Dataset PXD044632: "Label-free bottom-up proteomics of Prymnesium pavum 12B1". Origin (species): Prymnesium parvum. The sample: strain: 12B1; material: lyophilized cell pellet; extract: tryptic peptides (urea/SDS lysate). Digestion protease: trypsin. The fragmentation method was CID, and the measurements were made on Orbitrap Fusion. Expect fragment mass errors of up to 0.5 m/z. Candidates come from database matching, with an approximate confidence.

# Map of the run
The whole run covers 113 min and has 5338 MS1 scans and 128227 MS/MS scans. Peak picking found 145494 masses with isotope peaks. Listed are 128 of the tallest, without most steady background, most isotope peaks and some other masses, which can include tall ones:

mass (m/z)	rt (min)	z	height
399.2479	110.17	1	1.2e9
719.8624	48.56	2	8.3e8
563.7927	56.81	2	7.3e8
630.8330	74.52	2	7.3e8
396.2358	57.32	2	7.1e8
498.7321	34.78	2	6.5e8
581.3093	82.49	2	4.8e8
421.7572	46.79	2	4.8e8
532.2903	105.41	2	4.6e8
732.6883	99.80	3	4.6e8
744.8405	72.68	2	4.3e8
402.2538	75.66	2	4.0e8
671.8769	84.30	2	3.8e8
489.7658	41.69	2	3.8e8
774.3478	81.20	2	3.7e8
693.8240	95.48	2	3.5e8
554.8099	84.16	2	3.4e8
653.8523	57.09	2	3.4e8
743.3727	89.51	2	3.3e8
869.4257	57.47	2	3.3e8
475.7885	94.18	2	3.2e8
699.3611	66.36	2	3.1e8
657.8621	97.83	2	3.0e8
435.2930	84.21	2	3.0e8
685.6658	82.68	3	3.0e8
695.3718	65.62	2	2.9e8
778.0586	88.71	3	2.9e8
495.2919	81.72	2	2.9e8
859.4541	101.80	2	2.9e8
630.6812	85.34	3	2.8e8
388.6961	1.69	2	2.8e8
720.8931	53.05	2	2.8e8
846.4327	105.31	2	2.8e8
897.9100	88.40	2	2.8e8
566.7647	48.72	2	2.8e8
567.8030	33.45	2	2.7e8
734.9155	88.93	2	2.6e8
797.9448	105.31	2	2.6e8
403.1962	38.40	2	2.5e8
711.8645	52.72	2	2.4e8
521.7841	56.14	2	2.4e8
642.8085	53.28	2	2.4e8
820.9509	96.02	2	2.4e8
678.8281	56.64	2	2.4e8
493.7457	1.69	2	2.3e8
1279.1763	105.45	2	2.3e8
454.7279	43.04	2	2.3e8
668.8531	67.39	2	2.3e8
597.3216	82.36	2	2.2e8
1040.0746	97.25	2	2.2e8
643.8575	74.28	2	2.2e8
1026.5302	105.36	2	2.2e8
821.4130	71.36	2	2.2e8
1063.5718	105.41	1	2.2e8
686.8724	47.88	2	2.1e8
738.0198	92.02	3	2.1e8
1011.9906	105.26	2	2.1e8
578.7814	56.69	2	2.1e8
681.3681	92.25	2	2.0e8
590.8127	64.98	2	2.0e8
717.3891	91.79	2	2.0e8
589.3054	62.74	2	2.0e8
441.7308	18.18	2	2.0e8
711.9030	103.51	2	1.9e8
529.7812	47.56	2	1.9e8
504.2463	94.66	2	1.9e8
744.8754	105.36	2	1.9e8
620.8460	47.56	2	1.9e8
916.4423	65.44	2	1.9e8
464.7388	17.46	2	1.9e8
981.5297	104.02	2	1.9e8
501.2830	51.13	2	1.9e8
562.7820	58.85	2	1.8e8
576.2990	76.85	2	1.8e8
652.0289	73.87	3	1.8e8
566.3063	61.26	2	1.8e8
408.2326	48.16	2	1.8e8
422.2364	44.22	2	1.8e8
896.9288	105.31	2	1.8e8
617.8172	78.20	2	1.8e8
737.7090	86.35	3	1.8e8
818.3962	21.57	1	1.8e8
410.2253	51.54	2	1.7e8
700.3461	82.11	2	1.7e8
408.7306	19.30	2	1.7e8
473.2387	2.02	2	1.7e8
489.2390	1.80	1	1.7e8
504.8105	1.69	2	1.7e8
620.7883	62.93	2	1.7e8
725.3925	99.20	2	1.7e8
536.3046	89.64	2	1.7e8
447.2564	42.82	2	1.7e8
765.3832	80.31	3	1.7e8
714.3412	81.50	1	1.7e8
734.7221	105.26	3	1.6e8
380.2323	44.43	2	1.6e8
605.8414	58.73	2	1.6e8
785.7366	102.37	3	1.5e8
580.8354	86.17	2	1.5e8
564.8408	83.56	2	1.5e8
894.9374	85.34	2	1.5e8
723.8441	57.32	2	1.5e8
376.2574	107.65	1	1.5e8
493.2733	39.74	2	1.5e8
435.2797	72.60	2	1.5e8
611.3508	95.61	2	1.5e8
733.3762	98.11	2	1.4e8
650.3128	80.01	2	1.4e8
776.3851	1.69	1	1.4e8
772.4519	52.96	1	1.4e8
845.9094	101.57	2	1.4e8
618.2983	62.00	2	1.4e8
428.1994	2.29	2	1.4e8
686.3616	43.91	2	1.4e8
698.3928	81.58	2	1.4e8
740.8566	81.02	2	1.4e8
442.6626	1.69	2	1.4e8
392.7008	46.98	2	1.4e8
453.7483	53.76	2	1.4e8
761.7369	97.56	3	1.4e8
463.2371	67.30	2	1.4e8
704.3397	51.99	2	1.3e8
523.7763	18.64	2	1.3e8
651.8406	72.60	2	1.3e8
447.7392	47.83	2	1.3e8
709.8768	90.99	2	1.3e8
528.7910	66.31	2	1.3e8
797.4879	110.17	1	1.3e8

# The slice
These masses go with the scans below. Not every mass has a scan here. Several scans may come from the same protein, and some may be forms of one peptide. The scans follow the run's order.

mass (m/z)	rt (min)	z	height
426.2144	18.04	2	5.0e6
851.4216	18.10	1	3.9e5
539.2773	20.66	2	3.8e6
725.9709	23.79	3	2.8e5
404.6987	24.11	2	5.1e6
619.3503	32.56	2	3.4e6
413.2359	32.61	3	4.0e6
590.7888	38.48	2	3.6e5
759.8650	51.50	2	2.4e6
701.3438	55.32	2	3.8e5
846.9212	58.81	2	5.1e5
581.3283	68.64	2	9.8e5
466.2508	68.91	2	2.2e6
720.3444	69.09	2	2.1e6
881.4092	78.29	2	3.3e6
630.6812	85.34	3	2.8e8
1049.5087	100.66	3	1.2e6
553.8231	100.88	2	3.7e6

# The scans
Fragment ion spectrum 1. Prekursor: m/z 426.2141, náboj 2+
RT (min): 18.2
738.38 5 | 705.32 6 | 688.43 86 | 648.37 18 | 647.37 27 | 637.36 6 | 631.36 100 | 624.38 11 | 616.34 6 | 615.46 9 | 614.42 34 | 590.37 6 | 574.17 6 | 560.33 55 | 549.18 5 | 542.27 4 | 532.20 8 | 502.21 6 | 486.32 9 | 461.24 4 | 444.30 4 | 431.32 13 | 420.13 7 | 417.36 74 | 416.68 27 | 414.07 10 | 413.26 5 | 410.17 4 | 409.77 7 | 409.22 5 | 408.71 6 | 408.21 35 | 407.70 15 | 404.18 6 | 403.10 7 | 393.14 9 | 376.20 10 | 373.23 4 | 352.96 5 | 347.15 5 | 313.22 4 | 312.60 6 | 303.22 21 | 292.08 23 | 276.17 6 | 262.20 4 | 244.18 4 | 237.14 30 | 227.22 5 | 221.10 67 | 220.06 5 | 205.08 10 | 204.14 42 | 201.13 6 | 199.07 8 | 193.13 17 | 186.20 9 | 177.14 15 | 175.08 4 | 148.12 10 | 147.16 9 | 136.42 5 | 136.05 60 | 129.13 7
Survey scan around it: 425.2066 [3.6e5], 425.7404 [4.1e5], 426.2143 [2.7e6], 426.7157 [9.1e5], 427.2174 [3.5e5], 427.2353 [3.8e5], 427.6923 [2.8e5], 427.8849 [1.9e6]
Best candidate: YGAEQVGK, confident
Source protein: phosphoglycerate mutase (2,3-diphosphoglycerate-dependent) (AB1Y20_011002, A0AB34IMS7)
Explained peaks:
738.38 5 ? | 705.32 6 b7 | 688.43 86 y7 | 648.37 18 b6 | 647.37 27 ? | 637.36 6 ? | 631.36 100 y6 | 624.38 11 ? | 616.34 6 ? | 615.46 9 ? | 614.42 34 ? | 590.37 6 ? | 574.17 6 ? | 560.33 55 y5 | 549.18 5 b5 | 542.27 4 y5-H2O | 532.20 8 b5-NH3 | 502.21 6 ? | 486.32 9 ? | 461.24 4 ? | 444.30 4 ? | 431.32 13 y4 | 420.13 7 ? | 417.36 74 prec-H2O^2 | 416.68 27 ? | 414.07 10 ? | 413.26 5 y4-H2O | 410.17 4 ? | 409.77 7 ? | 409.22 5 ? | 408.71 6 ? | 408.21 35 ? | 407.70 15 ? | 404.18 6 ? | 403.10 7 b4-H2O | 393.14 9 ? | 376.20 10 ? | 373.23 4 ? | 352.96 5 ? | 347.15 5 ? | 313.22 4 ? | 312.60 6 ? | 303.22 21 y3 | 292.08 23 b3 | 276.17 6 ? | 262.20 4 ? | 244.18 4 ? | 237.14 30 ? | 227.22 5 ? | 221.10 67 b2 | 220.06 5 ? | 205.08 10 ? | 204.14 42 y2 | 201.13 6 ? | 199.07 8 ? | 193.13 17 a2 | 186.20 9 y2-H2O | 177.14 15 ? | 175.08 4 ? | 148.12 10 ? | 147.16 9 y1 | 136.42 5 ? | 136.05 60 ? | 129.13 7 y1-H2O

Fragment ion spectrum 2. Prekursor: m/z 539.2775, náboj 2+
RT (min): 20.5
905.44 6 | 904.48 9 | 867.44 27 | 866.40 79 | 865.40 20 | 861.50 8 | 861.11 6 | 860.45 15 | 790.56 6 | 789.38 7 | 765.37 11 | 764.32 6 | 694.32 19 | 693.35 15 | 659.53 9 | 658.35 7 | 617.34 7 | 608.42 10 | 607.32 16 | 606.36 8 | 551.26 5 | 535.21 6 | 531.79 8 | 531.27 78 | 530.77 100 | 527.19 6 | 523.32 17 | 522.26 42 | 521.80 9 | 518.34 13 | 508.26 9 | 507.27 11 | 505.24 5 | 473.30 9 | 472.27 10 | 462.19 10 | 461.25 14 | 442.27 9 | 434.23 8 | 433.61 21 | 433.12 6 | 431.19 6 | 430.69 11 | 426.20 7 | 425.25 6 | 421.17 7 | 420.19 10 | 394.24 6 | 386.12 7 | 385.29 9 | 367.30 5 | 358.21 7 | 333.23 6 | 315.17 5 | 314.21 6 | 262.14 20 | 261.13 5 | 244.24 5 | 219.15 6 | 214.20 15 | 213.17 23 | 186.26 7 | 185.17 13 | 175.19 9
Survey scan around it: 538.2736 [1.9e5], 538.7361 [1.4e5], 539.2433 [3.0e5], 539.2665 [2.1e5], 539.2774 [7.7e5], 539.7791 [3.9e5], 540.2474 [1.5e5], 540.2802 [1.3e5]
Best candidate: LVTASADGTSR, confident
Source protein: Dynein assembly factor with WD repeat domains 1 (AB1Y20_016701, A0AB34IC54)
Explained peaks:
905.44 6 ? | 904.48 9 ? | 867.44 27 ? | 866.40 79 ? | 865.40 20 y9 | 861.50 8 ? | 861.11 6 ? | 860.45 15 ? | 790.56 6 ? | 789.38 7 ? | 765.37 11 ? | 764.32 6 y8 | 694.32 19 ? | 693.35 15 y7 | 659.53 9 ? | 658.35 7 b7 | 617.34 7 ? | 608.42 10 ? | 607.32 16 ? | 606.36 8 y6 | 551.26 5 ? | 535.21 6 y5 | 531.79 8 ? | 531.27 78 ? | 530.77 100 ? | 527.19 6 ? | 523.32 17 ? | 522.26 42 ? | 521.80 9 ? | 518.34 13 ? | 508.26 9 ? | 507.27 11 ? | 505.24 5 ? | 473.30 9 ? | 472.27 10 b5 | 462.19 10 ? | 461.25 14 ? | 442.27 9 ? | 434.23 8 ? | 433.61 21 ? | 433.12 6 ? | 431.19 6 ? | 430.69 11 ? | 426.20 7 ? | 425.25 6 ? | 421.17 7 ? | 420.19 10 y4 | 394.24 6 ? | 386.12 7 ? | 385.29 9 b4 | 367.30 5 b4-H2O | 358.21 7 ? | 333.23 6 ? | 315.17 5 ? | 314.21 6 b3 | 262.14 20 y2 | 261.13 5 ? | 244.24 5 ? | 219.15 6 ? | 214.20 15 ? | 213.17 23 b2 | 186.26 7 ? | 185.17 13 a2 | 175.19 9 y1

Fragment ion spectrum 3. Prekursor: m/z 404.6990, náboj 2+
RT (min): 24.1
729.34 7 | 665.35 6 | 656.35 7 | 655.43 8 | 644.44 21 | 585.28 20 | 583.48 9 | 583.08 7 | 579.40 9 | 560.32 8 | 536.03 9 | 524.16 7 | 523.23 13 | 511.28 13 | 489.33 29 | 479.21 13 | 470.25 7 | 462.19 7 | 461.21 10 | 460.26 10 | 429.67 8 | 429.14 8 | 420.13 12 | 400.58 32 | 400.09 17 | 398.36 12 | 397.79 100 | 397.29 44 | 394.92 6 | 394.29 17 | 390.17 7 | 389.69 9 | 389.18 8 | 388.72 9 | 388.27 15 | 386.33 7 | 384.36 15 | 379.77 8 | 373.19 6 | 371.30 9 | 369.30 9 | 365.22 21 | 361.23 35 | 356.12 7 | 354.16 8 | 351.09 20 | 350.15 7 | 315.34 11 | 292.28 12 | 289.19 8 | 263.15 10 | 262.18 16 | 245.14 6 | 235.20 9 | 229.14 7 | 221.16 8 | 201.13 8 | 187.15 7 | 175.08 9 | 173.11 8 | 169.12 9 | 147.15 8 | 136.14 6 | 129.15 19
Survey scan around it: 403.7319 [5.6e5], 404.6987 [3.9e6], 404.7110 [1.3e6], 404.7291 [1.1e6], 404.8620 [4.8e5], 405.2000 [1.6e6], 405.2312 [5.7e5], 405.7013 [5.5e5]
Best candidate: none found

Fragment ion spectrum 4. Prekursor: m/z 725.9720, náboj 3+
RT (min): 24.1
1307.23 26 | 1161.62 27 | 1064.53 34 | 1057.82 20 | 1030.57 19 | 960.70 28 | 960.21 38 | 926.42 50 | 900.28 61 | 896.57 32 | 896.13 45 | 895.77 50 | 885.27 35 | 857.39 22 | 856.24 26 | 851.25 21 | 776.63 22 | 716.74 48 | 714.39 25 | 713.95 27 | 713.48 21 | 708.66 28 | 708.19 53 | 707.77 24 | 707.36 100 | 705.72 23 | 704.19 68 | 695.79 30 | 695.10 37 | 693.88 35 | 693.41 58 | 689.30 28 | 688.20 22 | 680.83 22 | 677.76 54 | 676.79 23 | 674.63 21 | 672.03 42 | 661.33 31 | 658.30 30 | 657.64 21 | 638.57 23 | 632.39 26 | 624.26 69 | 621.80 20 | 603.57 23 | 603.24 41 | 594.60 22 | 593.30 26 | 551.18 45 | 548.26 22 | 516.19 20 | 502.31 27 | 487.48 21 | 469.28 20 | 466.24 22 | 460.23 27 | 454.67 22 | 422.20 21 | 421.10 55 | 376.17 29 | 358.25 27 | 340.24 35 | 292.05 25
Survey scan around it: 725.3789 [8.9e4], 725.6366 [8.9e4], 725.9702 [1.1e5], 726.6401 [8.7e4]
Best candidate: unidentified

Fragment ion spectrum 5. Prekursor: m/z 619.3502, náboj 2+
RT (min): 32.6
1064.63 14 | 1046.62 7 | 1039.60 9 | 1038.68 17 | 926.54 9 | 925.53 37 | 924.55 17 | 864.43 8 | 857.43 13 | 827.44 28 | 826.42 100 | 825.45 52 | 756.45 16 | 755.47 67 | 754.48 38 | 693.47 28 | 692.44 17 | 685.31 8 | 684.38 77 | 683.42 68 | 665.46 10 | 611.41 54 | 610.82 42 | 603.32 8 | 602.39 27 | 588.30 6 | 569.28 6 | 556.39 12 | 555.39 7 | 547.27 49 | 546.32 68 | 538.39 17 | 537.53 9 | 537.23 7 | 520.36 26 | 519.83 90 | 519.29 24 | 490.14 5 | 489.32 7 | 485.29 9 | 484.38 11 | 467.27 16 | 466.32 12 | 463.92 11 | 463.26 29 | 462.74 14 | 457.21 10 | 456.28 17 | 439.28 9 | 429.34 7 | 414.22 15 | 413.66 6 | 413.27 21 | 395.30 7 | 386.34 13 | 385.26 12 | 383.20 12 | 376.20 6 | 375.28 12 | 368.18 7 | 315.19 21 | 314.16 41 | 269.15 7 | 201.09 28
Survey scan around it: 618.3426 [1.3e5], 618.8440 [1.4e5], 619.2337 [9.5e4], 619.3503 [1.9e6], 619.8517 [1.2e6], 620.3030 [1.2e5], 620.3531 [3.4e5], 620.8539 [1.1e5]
Best candidate: TVLVAAHGNSIR, confident
Source protein: phosphoglycerate mutase (2,3-diphosphoglycerate-dependent) (AB1Y20_011002, A0AB34IMS7)
Explained peaks:
1064.63 14 ? | 1046.62 7 b11-NH3 | 1039.60 9 ? | 1038.68 17 ? | 926.54 9 ? | 925.53 37 ? | 924.55 17 y9 | 864.43 8 ? | 857.43 13 ? | 827.44 28 ? | 826.42 100 ? | 825.45 52 y8 | 756.45 16 ? | 755.47 67 ? | 754.48 38 y7 | 693.47 28 ? | 692.44 17 b7 | 685.31 8 ? | 684.38 77 ? | 683.42 68 y6 | 665.46 10 ? | 611.41 54 ? | 610.82 42 ? | 603.32 8 ? | 602.39 27 ? | 588.30 6 ? | 569.28 6 ? | 556.39 12 ? | 555.39 7 b6 | 547.27 49 ? | 546.32 68 y5 | 538.39 17 ? | 537.53 9 ? | 537.23 7 b6-H2O | 520.36 26 ? | 519.83 90 ? | 519.29 24 y10^2 | 490.14 5 ? | 489.32 7 y4 | 485.29 9 ? | 484.38 11 b5 | 467.27 16 ? | 466.32 12 b5-H2O | 463.92 11 ? | 463.26 29 ? | 462.74 14 y9^2 | 457.21 10 ? | 456.28 17 a5 | 439.28 9 ? | 429.34 7 ? | 414.22 15 ? | 413.66 6 ? | 413.27 21 b4 | 395.30 7 b4-H2O | 386.34 13 ? | 385.26 12 a4 | 383.20 12 ? | 376.20 6 ? | 375.28 12 y3 | 368.18 7 ? | 315.19 21 ? | 314.16 41 b3 | 269.15 7 ? | 201.09 28 b2

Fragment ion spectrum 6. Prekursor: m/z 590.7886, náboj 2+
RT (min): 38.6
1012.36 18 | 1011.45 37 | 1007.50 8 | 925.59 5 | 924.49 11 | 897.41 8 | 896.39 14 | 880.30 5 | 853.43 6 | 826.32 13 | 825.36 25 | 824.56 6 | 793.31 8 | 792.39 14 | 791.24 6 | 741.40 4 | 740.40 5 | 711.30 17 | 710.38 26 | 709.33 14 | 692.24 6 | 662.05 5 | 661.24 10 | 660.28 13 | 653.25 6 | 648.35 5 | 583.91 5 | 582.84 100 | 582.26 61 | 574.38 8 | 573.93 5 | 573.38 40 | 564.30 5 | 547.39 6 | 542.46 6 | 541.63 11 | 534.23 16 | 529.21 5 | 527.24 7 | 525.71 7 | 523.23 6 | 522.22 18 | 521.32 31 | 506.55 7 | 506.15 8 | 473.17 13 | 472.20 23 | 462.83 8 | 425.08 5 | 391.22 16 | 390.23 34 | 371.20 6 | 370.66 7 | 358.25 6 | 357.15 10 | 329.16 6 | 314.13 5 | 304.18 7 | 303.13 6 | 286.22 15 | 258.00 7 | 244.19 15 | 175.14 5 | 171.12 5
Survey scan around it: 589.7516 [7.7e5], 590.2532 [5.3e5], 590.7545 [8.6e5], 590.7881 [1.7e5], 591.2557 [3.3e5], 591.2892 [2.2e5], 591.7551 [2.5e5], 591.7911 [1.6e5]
Best candidate: unassigned

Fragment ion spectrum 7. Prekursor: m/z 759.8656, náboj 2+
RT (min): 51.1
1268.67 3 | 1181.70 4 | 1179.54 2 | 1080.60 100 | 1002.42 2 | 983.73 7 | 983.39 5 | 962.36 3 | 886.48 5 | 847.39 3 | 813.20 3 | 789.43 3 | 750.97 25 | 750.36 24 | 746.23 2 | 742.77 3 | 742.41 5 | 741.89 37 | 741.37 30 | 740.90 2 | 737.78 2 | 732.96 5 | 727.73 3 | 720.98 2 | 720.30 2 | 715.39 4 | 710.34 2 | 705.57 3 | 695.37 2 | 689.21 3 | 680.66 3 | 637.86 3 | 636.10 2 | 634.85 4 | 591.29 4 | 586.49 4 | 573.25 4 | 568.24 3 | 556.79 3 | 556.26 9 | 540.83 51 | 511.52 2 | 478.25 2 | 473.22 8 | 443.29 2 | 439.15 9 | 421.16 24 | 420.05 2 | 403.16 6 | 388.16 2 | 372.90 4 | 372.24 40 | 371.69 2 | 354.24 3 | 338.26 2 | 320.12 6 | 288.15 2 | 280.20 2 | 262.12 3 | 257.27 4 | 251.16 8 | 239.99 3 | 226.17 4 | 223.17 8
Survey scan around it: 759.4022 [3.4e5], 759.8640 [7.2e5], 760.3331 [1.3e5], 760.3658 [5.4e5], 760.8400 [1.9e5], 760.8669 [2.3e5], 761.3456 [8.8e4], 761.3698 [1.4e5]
Best candidate: SYSTPPPPIETDSK, fairly confident
Source protein: phosphoglycerate mutase (2,3-diphosphoglycerate-dependent) (AB1Y20_011002, A0AB34IMS7)
Explained peaks:
1268.67 3 y12 | 1181.70 4 y11 | 1179.54 2 ? | 1080.60 100 y10 | 1002.42 2 ? | 983.73 7 ? | 983.39 5 ? | 962.36 3 ? | 886.48 5 y8 | 847.39 3 ? | 813.20 3 ? | 789.43 3 y7 | 750.97 25 prec-H2O^2 | 750.36 24 ? | 746.23 2 ? | 742.77 3 ? | 742.41 5 ? | 741.89 37 ? | 741.37 30 ? | 740.90 2 ? | 737.78 2 ? | 732.96 5 ? | 727.73 3 ? | 720.98 2 ? | 720.30 2 ? | 715.39 4 ? | 710.34 2 ? | 705.57 3 ? | 695.37 2 ? | 689.21 3 ? | 680.66 3 ? | 637.86 3 ? | 636.10 2 ? | 634.85 4 y12^2 | 591.29 4 y11^2 | 586.49 4 ? | 573.25 4 ? | 568.24 3 ? | 556.79 3 ? | 556.26 9 ? | 540.83 51 y10^2 | 511.52 2 ? | 478.25 2 ? | 473.22 8 ? | 443.29 2 ? | 439.15 9 b4 | 421.16 24 b4-H2O | 420.05 2 ? | 403.16 6 ? | 388.16 2 ? | 372.90 4 ? | 372.24 40 ? | 371.69 2 ? | 354.24 3 ? | 338.26 2 b3 | 320.12 6 b3-H2O | 288.15 2 ? | 280.20 2 ? | 262.12 3 ? | 257.27 4 ? | 251.16 8 b2 | 239.99 3 ? | 226.17 4 ? | 223.17 8 a2

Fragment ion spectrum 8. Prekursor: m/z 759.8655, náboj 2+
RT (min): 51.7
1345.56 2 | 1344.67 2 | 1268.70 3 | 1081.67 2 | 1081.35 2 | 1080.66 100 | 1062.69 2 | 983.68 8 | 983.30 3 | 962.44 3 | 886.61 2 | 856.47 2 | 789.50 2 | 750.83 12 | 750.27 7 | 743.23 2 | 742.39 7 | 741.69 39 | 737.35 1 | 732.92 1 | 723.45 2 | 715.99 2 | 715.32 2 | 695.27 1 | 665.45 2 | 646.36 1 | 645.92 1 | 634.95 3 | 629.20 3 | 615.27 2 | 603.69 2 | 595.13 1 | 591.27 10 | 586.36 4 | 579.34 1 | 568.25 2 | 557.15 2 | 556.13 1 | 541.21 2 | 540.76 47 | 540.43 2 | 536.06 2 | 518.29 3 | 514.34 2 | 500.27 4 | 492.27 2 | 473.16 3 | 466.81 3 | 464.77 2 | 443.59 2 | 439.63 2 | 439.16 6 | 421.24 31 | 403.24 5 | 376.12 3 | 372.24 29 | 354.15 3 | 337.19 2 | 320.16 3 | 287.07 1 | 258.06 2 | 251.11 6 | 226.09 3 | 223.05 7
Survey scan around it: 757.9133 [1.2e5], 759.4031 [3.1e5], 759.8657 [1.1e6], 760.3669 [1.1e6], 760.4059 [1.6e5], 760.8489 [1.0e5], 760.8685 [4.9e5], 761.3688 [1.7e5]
The same precursor as scan 7. Shared peaks include scan 7's b4, y7, y8, y10, y10^2, y11^2, y12 and y12^2.
Best candidate: SYSTPPPPIETDSK, confident
Source protein: phosphoglycerate mutase (2,3-diphosphoglycerate-dependent) (AB1Y20_011002, A0AB34IMS7)
Explained peaks:
1345.56 2 ? | 1344.67 2 a13 | 1268.70 3 y12 | 1081.67 2 ? | 1081.35 2 ? | 1080.66 100 y10 | 1062.69 2 ? | 983.68 8 y9 | 983.30 3 ? | 962.44 3 ? | 886.61 2 y8 | 856.47 2 ? | 789.50 2 y7 | 750.83 12 prec-H2O^2 | 750.27 7 ? | 743.23 2 ? | 742.39 7 ? | 741.69 39 ? | 737.35 1 ? | 732.92 1 ? | 723.45 2 ? | 715.99 2 ? | 715.32 2 ? | 695.27 1 ? | 665.45 2 ? | 646.36 1 ? | 645.92 1 ? | 634.95 3 y12^2 | 629.20 3 ? | 615.27 2 b6-H2O | 603.69 2 ? | 595.13 1 ? | 591.27 10 y11^2 | 586.36 4 ? | 579.34 1 y5 | 568.25 2 ? | 557.15 2 ? | 556.13 1 ? | 541.21 2 ? | 540.76 47 y10^2 | 540.43 2 ? | 536.06 2 ? | 518.29 3 b5-H2O | 514.34 2 ? | 500.27 4 ? | 492.27 2 y9^2 | 473.16 3 ? | 466.81 3 ? | 464.77 2 ? | 443.59 2 ? | 439.63 2 ? | 439.16 6 b4 | 421.24 31 b4-H2O | 403.24 5 ? | 376.12 3 ? | 372.24 29 ? | 354.15 3 ? | 337.19 2 ? | 320.16 3 b3-H2O | 287.07 1 ? | 258.06 2 ? | 251.11 6 b2 | 226.09 3 ? | 223.05 7 a2

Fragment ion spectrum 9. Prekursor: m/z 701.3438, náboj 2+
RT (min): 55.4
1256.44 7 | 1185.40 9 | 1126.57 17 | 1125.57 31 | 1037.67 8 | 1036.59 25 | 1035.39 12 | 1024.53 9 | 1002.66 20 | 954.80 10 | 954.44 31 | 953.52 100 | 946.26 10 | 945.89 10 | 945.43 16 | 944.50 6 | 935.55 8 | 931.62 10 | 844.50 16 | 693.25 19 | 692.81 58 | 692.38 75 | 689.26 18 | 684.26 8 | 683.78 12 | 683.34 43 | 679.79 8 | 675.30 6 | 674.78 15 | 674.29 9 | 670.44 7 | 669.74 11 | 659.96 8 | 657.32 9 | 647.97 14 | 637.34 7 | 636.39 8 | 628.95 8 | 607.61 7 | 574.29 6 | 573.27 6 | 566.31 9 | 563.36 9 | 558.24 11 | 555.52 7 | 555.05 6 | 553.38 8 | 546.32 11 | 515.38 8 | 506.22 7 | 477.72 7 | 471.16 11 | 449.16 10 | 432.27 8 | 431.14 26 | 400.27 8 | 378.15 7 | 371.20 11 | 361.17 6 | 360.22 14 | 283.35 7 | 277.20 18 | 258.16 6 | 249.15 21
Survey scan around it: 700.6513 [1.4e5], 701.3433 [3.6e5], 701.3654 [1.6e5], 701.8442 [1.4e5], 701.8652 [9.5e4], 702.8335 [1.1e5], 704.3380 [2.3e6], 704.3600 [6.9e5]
Best candidate: YLTAPTTTADYGK, confident
Source protein: BUD13 homolog (AB1Y20_003135, A0AB34JCZ5)
Explained peaks:
1256.44 7 ? | 1185.40 9 ? | 1126.57 17 y11+i | 1125.57 31 y11 | 1037.67 8 ? | 1036.59 25 ? | 1035.39 12 b10 | 1024.53 9 y10 | 1002.66 20 ? | 954.80 10 ? | 954.44 31 y9+i | 953.52 100 y9 | 946.26 10 ? | 945.89 10 ? | 945.43 16 ? | 944.50 6 ? | 935.55 8 y9-H2O | 931.62 10 ? | 844.50 16 ? | 693.25 19 ? | 692.81 58 ? | 692.38 75 prec-H2O^2 | 689.26 18 ? | 684.26 8 ? | 683.78 12 ? | 683.34 43 ? | 679.79 8 ? | 675.30 6 ? | 674.78 15 ? | 674.29 9 ? | 670.44 7 ? | 669.74 11 ? | 659.96 8 ? | 657.32 9 ? | 647.97 14 ? | 637.34 7 ? | 636.39 8 y6-H2O | 628.95 8 ? | 607.61 7 ? | 574.29 6 ? | 573.27 6 ? | 566.31 9 ? | 563.36 9 y11^2 | 558.24 11 ? | 555.52 7 ? | 555.05 6 ? | 553.38 8 y5 | 546.32 11 b5 | 515.38 8 ? | 506.22 7 ? | 477.72 7 y9^2 | 471.16 11 ? | 449.16 10 b4 | 432.27 8 ? | 431.14 26 ? | 400.27 8 ? | 378.15 7 ? | 371.20 11 ? | 361.17 6 ? | 360.22 14 b3-H2O | 283.35 7 ? | 277.20 18 b2 | 258.16 6 ? | 249.15 21 a2

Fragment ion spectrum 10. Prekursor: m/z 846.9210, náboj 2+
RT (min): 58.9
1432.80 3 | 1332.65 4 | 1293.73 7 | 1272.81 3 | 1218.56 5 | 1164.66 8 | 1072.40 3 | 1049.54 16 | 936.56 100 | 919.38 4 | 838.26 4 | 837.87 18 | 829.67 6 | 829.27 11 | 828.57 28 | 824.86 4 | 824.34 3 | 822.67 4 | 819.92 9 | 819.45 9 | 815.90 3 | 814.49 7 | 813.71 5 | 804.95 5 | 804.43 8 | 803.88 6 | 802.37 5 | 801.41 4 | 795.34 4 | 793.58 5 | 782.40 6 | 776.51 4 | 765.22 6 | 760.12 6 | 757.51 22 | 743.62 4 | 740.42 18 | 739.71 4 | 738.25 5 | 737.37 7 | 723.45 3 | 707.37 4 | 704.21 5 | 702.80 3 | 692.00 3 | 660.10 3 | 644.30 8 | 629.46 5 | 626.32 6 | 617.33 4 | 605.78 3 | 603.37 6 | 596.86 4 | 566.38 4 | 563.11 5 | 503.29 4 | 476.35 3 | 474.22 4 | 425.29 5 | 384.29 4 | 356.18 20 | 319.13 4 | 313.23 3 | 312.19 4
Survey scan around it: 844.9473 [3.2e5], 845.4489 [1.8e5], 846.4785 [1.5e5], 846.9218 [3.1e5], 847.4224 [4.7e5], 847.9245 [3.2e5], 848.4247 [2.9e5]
Best candidate: ITGQEDIPVHQNWR, confident
Source protein: phosphoglycerate mutase (2,3-diphosphoglycerate-dependent) (AB1Y20_011002, A0AB34IMS7)
Explained peaks:
1432.80 3 ? | 1332.65 4 b12 | 1293.73 7 y10 | 1272.81 3 ? | 1218.56 5 b11 | 1164.66 8 y9 | 1072.40 3 ? | 1049.54 16 y8 | 936.56 100 y7 | 919.38 4 ? | 838.26 4 ? | 837.87 18 prec-H2O^2 | 829.67 6 ? | 829.27 11 ? | 828.57 28 ? | 824.86 4 ? | 824.34 3 ? | 822.67 4 ? | 819.92 9 ? | 819.45 9 ? | 815.90 3 ? | 814.49 7 ? | 813.71 5 ? | 804.95 5 ? | 804.43 8 ? | 803.88 6 ? | 802.37 5 ? | 801.41 4 ? | 795.34 4 ? | 793.58 5 ? | 782.40 6 ? | 776.51 4 ? | 765.22 6 ? | 760.12 6 ? | 757.51 22 b7 | 743.62 4 ? | 740.42 18 y5 | 739.71 4 ? | 738.25 5 ? | 737.37 7 ? | 723.45 3 y5-NH3 | 707.37 4 ? | 704.21 5 ? | 702.80 3 ? | 692.00 3 ? | 660.10 3 ? | 644.30 8 b6 | 629.46 5 ? | 626.32 6 b6-H2O | 617.33 4 ? | 605.78 3 ? | 603.37 6 y4 | 596.86 4 ? | 566.38 4 ? | 563.11 5 ? | 503.29 4 ? | 476.35 3 ? | 474.22 4 ? | 425.29 5 ? | 384.29 4 ? | 356.18 20 ? | 319.13 4 ? | 313.23 3 ? | 312.19 4 ?

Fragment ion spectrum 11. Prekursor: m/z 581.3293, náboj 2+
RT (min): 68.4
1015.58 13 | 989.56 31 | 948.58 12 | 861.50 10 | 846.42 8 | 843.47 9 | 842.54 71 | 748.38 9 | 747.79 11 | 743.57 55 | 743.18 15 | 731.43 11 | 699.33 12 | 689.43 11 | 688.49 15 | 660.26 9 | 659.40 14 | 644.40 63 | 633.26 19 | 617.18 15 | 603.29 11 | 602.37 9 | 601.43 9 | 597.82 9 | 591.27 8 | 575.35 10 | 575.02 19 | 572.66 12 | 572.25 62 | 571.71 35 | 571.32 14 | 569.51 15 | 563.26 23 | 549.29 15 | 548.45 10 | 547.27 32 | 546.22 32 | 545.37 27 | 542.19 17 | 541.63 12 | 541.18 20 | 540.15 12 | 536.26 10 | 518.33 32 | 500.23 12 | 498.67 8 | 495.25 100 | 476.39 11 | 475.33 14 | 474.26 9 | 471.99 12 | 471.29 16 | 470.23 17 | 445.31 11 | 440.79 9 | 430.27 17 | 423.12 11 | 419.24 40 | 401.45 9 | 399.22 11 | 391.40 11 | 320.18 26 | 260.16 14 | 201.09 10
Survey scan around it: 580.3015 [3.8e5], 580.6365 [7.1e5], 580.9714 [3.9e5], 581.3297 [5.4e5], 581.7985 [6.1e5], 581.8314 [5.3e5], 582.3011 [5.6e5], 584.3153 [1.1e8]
Best candidate: TAM[Oxidation]VVVDGIIK, confident
Source protein: Uncharacterized protein (AB1Y20_022532, A0AB34JJW2)
Explained peaks:
1015.58 13 b10 | 989.56 31 y9 | 948.58 12 ? | 861.50 10 ? | 846.42 8 ? | 843.47 9 y8+i | 842.54 71 y8 | 748.38 9 ? | 747.79 11 ? | 743.57 55 y7 | 743.18 15 ? | 731.43 11 ? | 699.33 12 ? | 689.43 11 ? | 688.49 15 ? | 660.26 9 ? | 659.40 14 ? | 644.40 63 y6 | 633.26 19 ? | 617.18 15 ? | 603.29 11 ? | 602.37 9 ? | 601.43 9 ? | 597.82 9 ? | 591.27 8 ? | 575.35 10 ? | 575.02 19 ? | 572.66 12 ? | 572.25 62 prec-H2O^2 | 571.71 35 ? | 571.32 14 ? | 569.51 15 ? | 563.26 23 ? | 549.29 15 ? | 548.45 10 ? | 547.27 32 ? | 546.22 32 ? | 545.37 27 y5 | 542.19 17 ? | 541.63 12 ? | 541.18 20 ? | 540.15 12 ? | 536.26 10 ? | 518.33 32 b5 | 500.23 12 b5-H2O | 498.67 8 ? | 495.25 100 y9^2 | 476.39 11 ? | 475.33 14 ? | 474.26 9 ? | 471.99 12 ? | 471.29 16 ? | 470.23 17 ? | 445.31 11 ? | 440.79 9 ? | 430.27 17 y4 | 423.12 11 ? | 419.24 40 b4 | 401.45 9 ? | 399.22 11 ? | 391.40 11 ? | 320.18 26 b3 | 260.16 14 y2 | 201.09 10 ?

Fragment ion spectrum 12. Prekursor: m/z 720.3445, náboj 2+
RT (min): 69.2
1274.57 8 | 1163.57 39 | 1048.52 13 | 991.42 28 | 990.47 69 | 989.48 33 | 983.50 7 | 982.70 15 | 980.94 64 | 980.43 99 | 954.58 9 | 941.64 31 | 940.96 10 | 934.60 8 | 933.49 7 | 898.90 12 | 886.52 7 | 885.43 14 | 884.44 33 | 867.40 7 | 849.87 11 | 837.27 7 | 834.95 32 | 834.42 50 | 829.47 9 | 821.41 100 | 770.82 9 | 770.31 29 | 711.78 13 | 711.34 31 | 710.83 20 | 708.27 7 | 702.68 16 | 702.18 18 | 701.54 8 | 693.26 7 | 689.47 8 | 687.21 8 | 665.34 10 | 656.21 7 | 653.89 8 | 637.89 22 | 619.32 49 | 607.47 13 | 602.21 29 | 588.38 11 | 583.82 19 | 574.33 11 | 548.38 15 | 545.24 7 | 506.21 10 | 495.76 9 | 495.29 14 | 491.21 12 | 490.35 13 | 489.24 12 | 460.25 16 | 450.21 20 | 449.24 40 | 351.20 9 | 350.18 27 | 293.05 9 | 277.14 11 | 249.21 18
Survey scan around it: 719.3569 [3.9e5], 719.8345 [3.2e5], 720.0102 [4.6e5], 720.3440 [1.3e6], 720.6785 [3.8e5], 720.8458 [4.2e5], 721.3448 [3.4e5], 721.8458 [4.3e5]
Best candidate: YLDNISDEEITK, confident
Source protein: phosphoglycerate mutase (2,3-diphosphoglycerate-dependent) (AB1Y20_011002, A0AB34IMS7)
Explained peaks:
1274.57 8 ? | 1163.57 39 y10 | 1048.52 13 y9 | 991.42 28 ? | 990.47 69 ? | 989.48 33 ? | 983.50 7 ? | 982.70 15 ? | 980.94 64 ? | 980.43 99 ? | 954.58 9 ? | 941.64 31 ? | 940.96 10 ? | 934.60 8 y8 | 933.49 7 b8-NH3 | 898.90 12 ? | 886.52 7 ? | 885.43 14 ? | 884.44 33 ? | 867.40 7 ? | 849.87 11 ? | 837.27 7 ? | 834.95 32 ? | 834.42 50 ? | 829.47 9 ? | 821.41 100 y7 | 770.82 9 ? | 770.31 29 ? | 711.78 13 ? | 711.34 31 prec-H2O^2 | 710.83 20 ? | 708.27 7 ? | 702.68 16 ? | 702.18 18 ? | 701.54 8 ? | 693.26 7 ? | 689.47 8 ? | 687.21 8 ? | 665.34 10 ? | 656.21 7 ? | 653.89 8 ? | 637.89 22 ? | 619.32 49 y5 or b5 | 607.47 13 ? | 602.21 29 b5-NH3 | 588.38 11 ? | 583.82 19 ? | 574.33 11 ? | 548.38 15 ? | 545.24 7 ? | 506.21 10 b4 | 495.76 9 ? | 495.29 14 ? | 491.21 12 ? | 490.35 13 y4 | 489.24 12 b4-NH3 | 460.25 16 ? | 450.21 20 ? | 449.24 40 ? | 351.20 9 ? | 350.18 27 ? | 293.05 9 ? | 277.14 11 b2 | 249.21 18 a2

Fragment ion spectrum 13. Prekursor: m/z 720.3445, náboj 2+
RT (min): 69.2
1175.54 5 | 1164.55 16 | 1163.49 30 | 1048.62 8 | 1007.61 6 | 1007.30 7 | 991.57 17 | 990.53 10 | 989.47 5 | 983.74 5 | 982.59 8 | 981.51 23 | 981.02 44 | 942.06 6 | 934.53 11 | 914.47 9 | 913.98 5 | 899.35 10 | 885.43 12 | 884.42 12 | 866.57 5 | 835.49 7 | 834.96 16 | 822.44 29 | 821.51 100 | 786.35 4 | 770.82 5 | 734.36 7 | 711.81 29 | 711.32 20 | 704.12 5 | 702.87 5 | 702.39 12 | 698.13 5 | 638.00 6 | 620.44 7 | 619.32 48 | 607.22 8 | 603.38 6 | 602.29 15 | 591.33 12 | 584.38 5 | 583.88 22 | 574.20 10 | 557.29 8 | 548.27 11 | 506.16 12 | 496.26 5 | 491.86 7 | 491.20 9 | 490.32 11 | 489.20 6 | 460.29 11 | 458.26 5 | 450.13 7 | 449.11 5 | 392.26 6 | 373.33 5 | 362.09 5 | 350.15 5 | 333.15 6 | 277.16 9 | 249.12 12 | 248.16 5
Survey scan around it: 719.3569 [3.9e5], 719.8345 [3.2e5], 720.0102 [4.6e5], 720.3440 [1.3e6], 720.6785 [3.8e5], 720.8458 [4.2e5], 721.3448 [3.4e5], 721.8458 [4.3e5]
Same precursor as scan 12 and at about the same time. Shared peaks include that scan's b2, b4, y4, y7, y8, y9 and y10.
Best candidate: YLDNISDEEITK, confident
Source protein: phosphoglycerate mutase (2,3-diphosphoglycerate-dependent) (AB1Y20_011002, A0AB34IMS7)
Explained peaks:
1175.54 5 b10-NH3 | 1164.55 16 y10+i | 1163.49 30 y10 | 1048.62 8 y9 | 1007.61 6 ? | 1007.30 7 ? | 991.57 17 ? | 990.53 10 ? | 989.47 5 ? | 983.74 5 ? | 982.59 8 ? | 981.51 23 ? | 981.02 44 ? | 942.06 6 ? | 934.53 11 y8 | 914.47 9 ? | 913.98 5 ? | 899.35 10 ? | 885.43 12 ? | 884.42 12 ? | 866.57 5 ? | 835.49 7 ? | 834.96 16 ? | 822.44 29 y7+i | 821.51 100 y7 | 786.35 4 ? | 770.82 5 ? | 734.36 7 y6 | 711.81 29 ? | 711.32 20 prec-H2O^2 | 704.12 5 ? | 702.87 5 ? | 702.39 12 ? | 698.13 5 ? | 638.00 6 ? | 620.44 7 ? | 619.32 48 y5 or b5 | 607.22 8 ? | 603.38 6 ? | 602.29 15 b5-NH3 or y5-NH3 | 591.33 12 a5 | 584.38 5 ? | 583.88 22 ? | 574.20 10 ? | 557.29 8 ? | 548.27 11 ? | 506.16 12 b4 | 496.26 5 ? | 491.86 7 ? | 491.20 9 ? | 490.32 11 y4 | 489.20 6 b4-NH3 | 460.29 11 ? | 458.26 5 ? | 450.13 7 ? | 449.11 5 ? | 392.26 6 b3 | 373.33 5 ? | 362.09 5 ? | 350.15 5 ? | 333.15 6 ? | 277.16 9 b2 | 249.12 12 a2 | 248.16 5 y2

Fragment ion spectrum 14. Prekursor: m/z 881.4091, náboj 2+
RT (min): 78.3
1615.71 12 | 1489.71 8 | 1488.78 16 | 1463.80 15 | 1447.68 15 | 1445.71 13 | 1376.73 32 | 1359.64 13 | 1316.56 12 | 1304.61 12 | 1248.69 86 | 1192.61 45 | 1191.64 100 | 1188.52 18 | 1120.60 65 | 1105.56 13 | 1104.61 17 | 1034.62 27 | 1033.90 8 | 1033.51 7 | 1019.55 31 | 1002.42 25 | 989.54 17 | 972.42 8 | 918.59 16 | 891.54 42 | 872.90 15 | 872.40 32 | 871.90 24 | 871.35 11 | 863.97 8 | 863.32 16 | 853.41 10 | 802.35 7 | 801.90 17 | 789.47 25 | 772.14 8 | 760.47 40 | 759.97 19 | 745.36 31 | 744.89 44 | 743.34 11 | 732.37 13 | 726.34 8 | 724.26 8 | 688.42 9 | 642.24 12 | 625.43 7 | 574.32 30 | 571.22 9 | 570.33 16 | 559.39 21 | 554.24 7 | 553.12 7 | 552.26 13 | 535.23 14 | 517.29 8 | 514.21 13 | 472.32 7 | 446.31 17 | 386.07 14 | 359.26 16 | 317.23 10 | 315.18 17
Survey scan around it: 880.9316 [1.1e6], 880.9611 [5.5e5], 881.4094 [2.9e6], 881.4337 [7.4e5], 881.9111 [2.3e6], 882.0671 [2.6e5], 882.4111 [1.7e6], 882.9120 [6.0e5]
Best candidate: NEAAQGATQMWQEGLK, confident
Source protein: phosphoglycerate mutase (2,3-diphosphoglycerate-dependent) (AB1Y20_011002, A0AB34IMS7)
Explained peaks:
1615.71 12 b15 | 1489.71 8 ? | 1488.78 16 ? | 1463.80 15 ? | 1447.68 15 y13 | 1445.71 13 b13 | 1376.73 32 y12 | 1359.64 13 y12-NH3 | 1316.56 12 b12 | 1304.61 12 ? | 1248.69 86 y11 | 1192.61 45 y10+i | 1191.64 100 y10 | 1188.52 18 b11 | 1120.60 65 y9 | 1105.56 13 ? | 1104.61 17 ? | 1034.62 27 ? | 1033.90 8 ? | 1033.51 7 ? | 1019.55 31 y8 | 1002.42 25 b10 | 989.54 17 ? | 972.42 8 ? | 918.59 16 ? | 891.54 42 y7 | 872.90 15 ? | 872.40 32 prec-H2O^2 | 871.90 24 ? | 871.35 11 b9 | 863.97 8 ? | 863.32 16 ? | 853.41 10 b9-H2O | 802.35 7 ? | 801.90 17 ? | 789.47 25 ? | 772.14 8 ? | 760.47 40 y6 | 759.97 19 y14^2 | 745.36 31 ? | 744.89 44 ? | 743.34 11 b8 | 732.37 13 ? | 726.34 8 b8-NH3 | 724.26 8 ? | 688.42 9 ? | 642.24 12 b7 | 625.43 7 ? | 574.32 30 y5 | 571.22 9 ? | 570.33 16 ? | 559.39 21 ? | 554.24 7 b6-NH3 | 553.12 7 ? | 552.26 13 ? | 535.23 14 ? | 517.29 8 ? | 514.21 13 b5 | 472.32 7 ? | 446.31 17 y4 | 386.07 14 b4 | 359.26 16 ? | 317.23 10 y3 | 315.18 17 b3

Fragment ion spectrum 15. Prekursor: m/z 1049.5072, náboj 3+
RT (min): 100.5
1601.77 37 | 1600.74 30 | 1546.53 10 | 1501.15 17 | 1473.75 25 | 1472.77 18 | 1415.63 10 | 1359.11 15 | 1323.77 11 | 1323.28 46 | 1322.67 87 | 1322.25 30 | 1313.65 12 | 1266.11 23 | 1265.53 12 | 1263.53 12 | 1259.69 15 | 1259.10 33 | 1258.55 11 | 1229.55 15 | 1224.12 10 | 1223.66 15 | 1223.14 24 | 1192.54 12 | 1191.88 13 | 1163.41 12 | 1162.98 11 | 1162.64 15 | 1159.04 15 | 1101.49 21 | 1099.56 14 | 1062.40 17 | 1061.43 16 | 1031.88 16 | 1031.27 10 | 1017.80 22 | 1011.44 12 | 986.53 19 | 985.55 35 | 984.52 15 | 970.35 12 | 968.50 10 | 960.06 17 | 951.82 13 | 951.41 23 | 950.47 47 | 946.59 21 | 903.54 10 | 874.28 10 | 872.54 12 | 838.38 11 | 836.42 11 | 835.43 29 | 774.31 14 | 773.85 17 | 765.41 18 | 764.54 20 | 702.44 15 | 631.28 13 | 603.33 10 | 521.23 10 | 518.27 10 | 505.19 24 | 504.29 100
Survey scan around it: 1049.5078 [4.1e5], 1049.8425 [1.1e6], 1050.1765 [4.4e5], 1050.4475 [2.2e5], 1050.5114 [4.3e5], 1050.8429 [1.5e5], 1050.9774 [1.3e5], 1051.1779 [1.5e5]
Best candidate: AFVIAEAEDDPAGDAKPDATLVDAM[Oxidation]LPLM[Oxidation]K, confident
Source protein: Uncharacterized protein (AB1Y20_022532, A0AB34JJW2)
Explained peaks:
1601.77 37 ? | 1600.74 30 b16 | 1546.53 10 ? | 1501.15 17 ? | 1473.75 25 ? | 1472.77 18 b15 | 1415.63 10 ? | 1359.11 15 y26^2 | 1323.77 11 ? | 1323.28 46 y25^2 | 1322.67 87 ? | 1322.25 30 b26^2 | 1313.65 12 ? | 1266.11 23 ? | 1265.53 12 b25^2 | 1263.53 12 y11 | 1259.69 15 ? | 1259.10 33 ? | 1258.55 11 y24^2 or a13 | 1229.55 15 b12 | 1224.12 10 ? | 1223.66 15 ? | 1223.14 24 y23^2 | 1192.54 12 b24^2 | 1191.88 13 ? | 1163.41 12 ? | 1162.98 11 ? | 1162.64 15 y10 | 1159.04 15 y22^2 | 1101.49 21 ? | 1099.56 14 ? | 1062.40 17 ? | 1061.43 16 b10 | 1031.88 16 ? | 1031.27 10 ? | 1017.80 22 ? | 1011.44 12 ? | 986.53 19 ? | 985.55 35 ? | 984.52 15 ? | 970.35 12 ? | 968.50 10 ? | 960.06 17 ? | 951.82 13 ? | 951.41 23 y8+i | 950.47 47 y8 | 946.59 21 b9 | 903.54 10 ? | 874.28 10 ? | 872.54 12 ? | 838.38 11 ? | 836.42 11 y7+i | 835.43 29 y7 | 774.31 14 ? | 773.85 17 ? | 765.41 18 ? | 764.54 20 y6 | 702.44 15 b7 | 631.28 13 b6 | 603.33 10 a6 | 521.23 10 ? | 518.27 10 ? | 505.19 24 y4+i | 504.29 100 y4

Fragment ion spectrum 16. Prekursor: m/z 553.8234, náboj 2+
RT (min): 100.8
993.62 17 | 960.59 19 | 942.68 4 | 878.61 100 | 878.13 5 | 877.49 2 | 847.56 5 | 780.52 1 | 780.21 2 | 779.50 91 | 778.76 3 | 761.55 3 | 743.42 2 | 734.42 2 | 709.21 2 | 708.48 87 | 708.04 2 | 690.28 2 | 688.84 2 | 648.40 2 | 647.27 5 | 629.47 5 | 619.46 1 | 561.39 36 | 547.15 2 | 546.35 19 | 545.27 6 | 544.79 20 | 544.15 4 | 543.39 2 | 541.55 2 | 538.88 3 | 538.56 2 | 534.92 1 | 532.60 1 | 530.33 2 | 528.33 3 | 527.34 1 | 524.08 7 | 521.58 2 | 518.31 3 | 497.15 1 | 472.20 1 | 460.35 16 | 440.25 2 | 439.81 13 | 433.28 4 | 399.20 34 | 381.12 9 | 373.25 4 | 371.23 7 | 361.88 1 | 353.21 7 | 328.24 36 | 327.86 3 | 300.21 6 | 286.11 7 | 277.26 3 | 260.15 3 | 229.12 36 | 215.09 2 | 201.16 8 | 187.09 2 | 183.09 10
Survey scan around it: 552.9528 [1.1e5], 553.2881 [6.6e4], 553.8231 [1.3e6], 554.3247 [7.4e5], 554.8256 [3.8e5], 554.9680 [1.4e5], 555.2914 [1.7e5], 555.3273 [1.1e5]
Best candidate: IDVAFTSLLK, confident
Source protein: phosphoglycerate mutase (2,3-diphosphoglycerate-dependent) (AB1Y20_011002, A0AB34IMS7)
Explained peaks:
993.62 17 y9 | 960.59 19 b9 | 942.68 4 b9-H2O | 878.61 100 y8 | 878.13 5 ? | 877.49 2 ? | 847.56 5 b8 | 780.52 1 ? | 780.21 2 ? | 779.50 91 y7 | 778.76 3 ? | 761.55 3 y7-H2O | 743.42 2 ? | 734.42 2 b7 | 709.21 2 ? | 708.48 87 y6 | 708.04 2 ? | 690.28 2 ? | 688.84 2 ? | 648.40 2 b6+i | 647.27 5 b6 | 629.47 5 b6-H2O | 619.46 1 ? | 561.39 36 y5 | 547.15 2 b5+i | 546.35 19 b5 | 545.27 6 ? | 544.79 20 prec-H2O^2 | 544.15 4 ? | 543.39 2 y5-H2O | 541.55 2 ? | 538.88 3 ? | 538.56 2 ? | 534.92 1 ? | 532.60 1 ? | 530.33 2 ? | 528.33 3 b5-H2O | 527.34 1 ? | 524.08 7 ? | 521.58 2 ? | 518.31 3 a5 | 497.15 1 ? | 472.20 1 ? | 460.35 16 y4 | 440.25 2 ? | 439.81 13 y8^2 | 433.28 4 ? | 399.20 34 b4 | 381.12 9 b4-H2O or y7-H2O^2 | 373.25 4 y3 | 371.23 7 a4 | 361.88 1 ? | 353.21 7 ? | 328.24 36 b3 | 327.86 3 ? | 300.21 6 a3 | 286.11 7 ? | 277.26 3 ? | 260.15 3 y2 | 229.12 36 b2 | 215.09 2 ? | 201.16 8 a2 | 187.09 2 ? | 183.09 10 ?

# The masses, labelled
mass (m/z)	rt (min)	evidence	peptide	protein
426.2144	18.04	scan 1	YGAEQVGK	phosphoglycerate mutase (2,3-diphosphoglycerate-dependent) (A0AB34IMS7)
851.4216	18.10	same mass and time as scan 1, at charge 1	YGAEQVGK	phosphoglycerate mutase (2,3-diphosphoglycerate-dependent) (A0AB34IMS7)
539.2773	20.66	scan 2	LVTASADGTSR	Dynein assembly factor with WD repeat domains 1 (A0AB34IC54)
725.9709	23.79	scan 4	unknown	-
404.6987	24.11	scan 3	unknown	-
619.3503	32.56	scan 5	TVLVAAHGNSIR	phosphoglycerate mutase (2,3-diphosphoglycerate-dependent) (A0AB34IMS7)
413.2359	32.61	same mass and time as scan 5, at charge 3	TVLVAAHGNSIR	phosphoglycerate mutase (2,3-diphosphoglycerate-dependent) (A0AB34IMS7)
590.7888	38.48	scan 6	unknown	-
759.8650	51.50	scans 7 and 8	SYSTPPPPIETDSK	phosphoglycerate mutase (2,3-diphosphoglycerate-dependent) (A0AB34IMS7)
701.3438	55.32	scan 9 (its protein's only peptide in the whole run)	YLTAPTTTADYGK	BUD13 homolog (A0AB34JCZ5) (rests on one peptide)
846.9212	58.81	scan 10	ITGQEDIPVHQNWR	phosphoglycerate mutase (2,3-diphosphoglycerate-dependent) (A0AB34IMS7)
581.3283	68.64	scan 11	TAM[Oxidation]VVVDGIIK	Uncharacterized protein (A0AB34JJW2)
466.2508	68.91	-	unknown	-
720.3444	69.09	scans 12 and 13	YLDNISDEEITK	phosphoglycerate mutase (2,3-diphosphoglycerate-dependent) (A0AB34IMS7)
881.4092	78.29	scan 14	NEAAQGATQMWQEGLK	phosphoglycerate mutase (2,3-diphosphoglycerate-dependent) (A0AB34IMS7)
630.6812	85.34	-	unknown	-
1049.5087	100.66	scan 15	AFVIAEAEDDPAGDAKPDATLVDAM[Oxidation]LPLM[Oxidation]K	Uncharacterized protein (A0AB34JJW2)
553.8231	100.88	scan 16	IDVAFTSLLK	phosphoglycerate mutase (2,3-diphosphoglycerate-dependent) (A0AB34IMS7)

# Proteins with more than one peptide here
- Scans 1, 5, 7, 8, 10, 12, 13, 14 and 16: 7 peptides of phosphoglycerate mutase (2,3-diphosphoglycerate-dependent) (AB1Y20_011002, A0AB34IMS7). These scans cover residues 72-97, 109-122, 143-150, 154-167, 214-225 and 230-241 of its 302 residues.
- Scans 11 and 15: 2 peptides of Uncharacterized protein (AB1Y20_022532, A0AB34JJW2). These scans cover residues 54-94 of its 96 residues.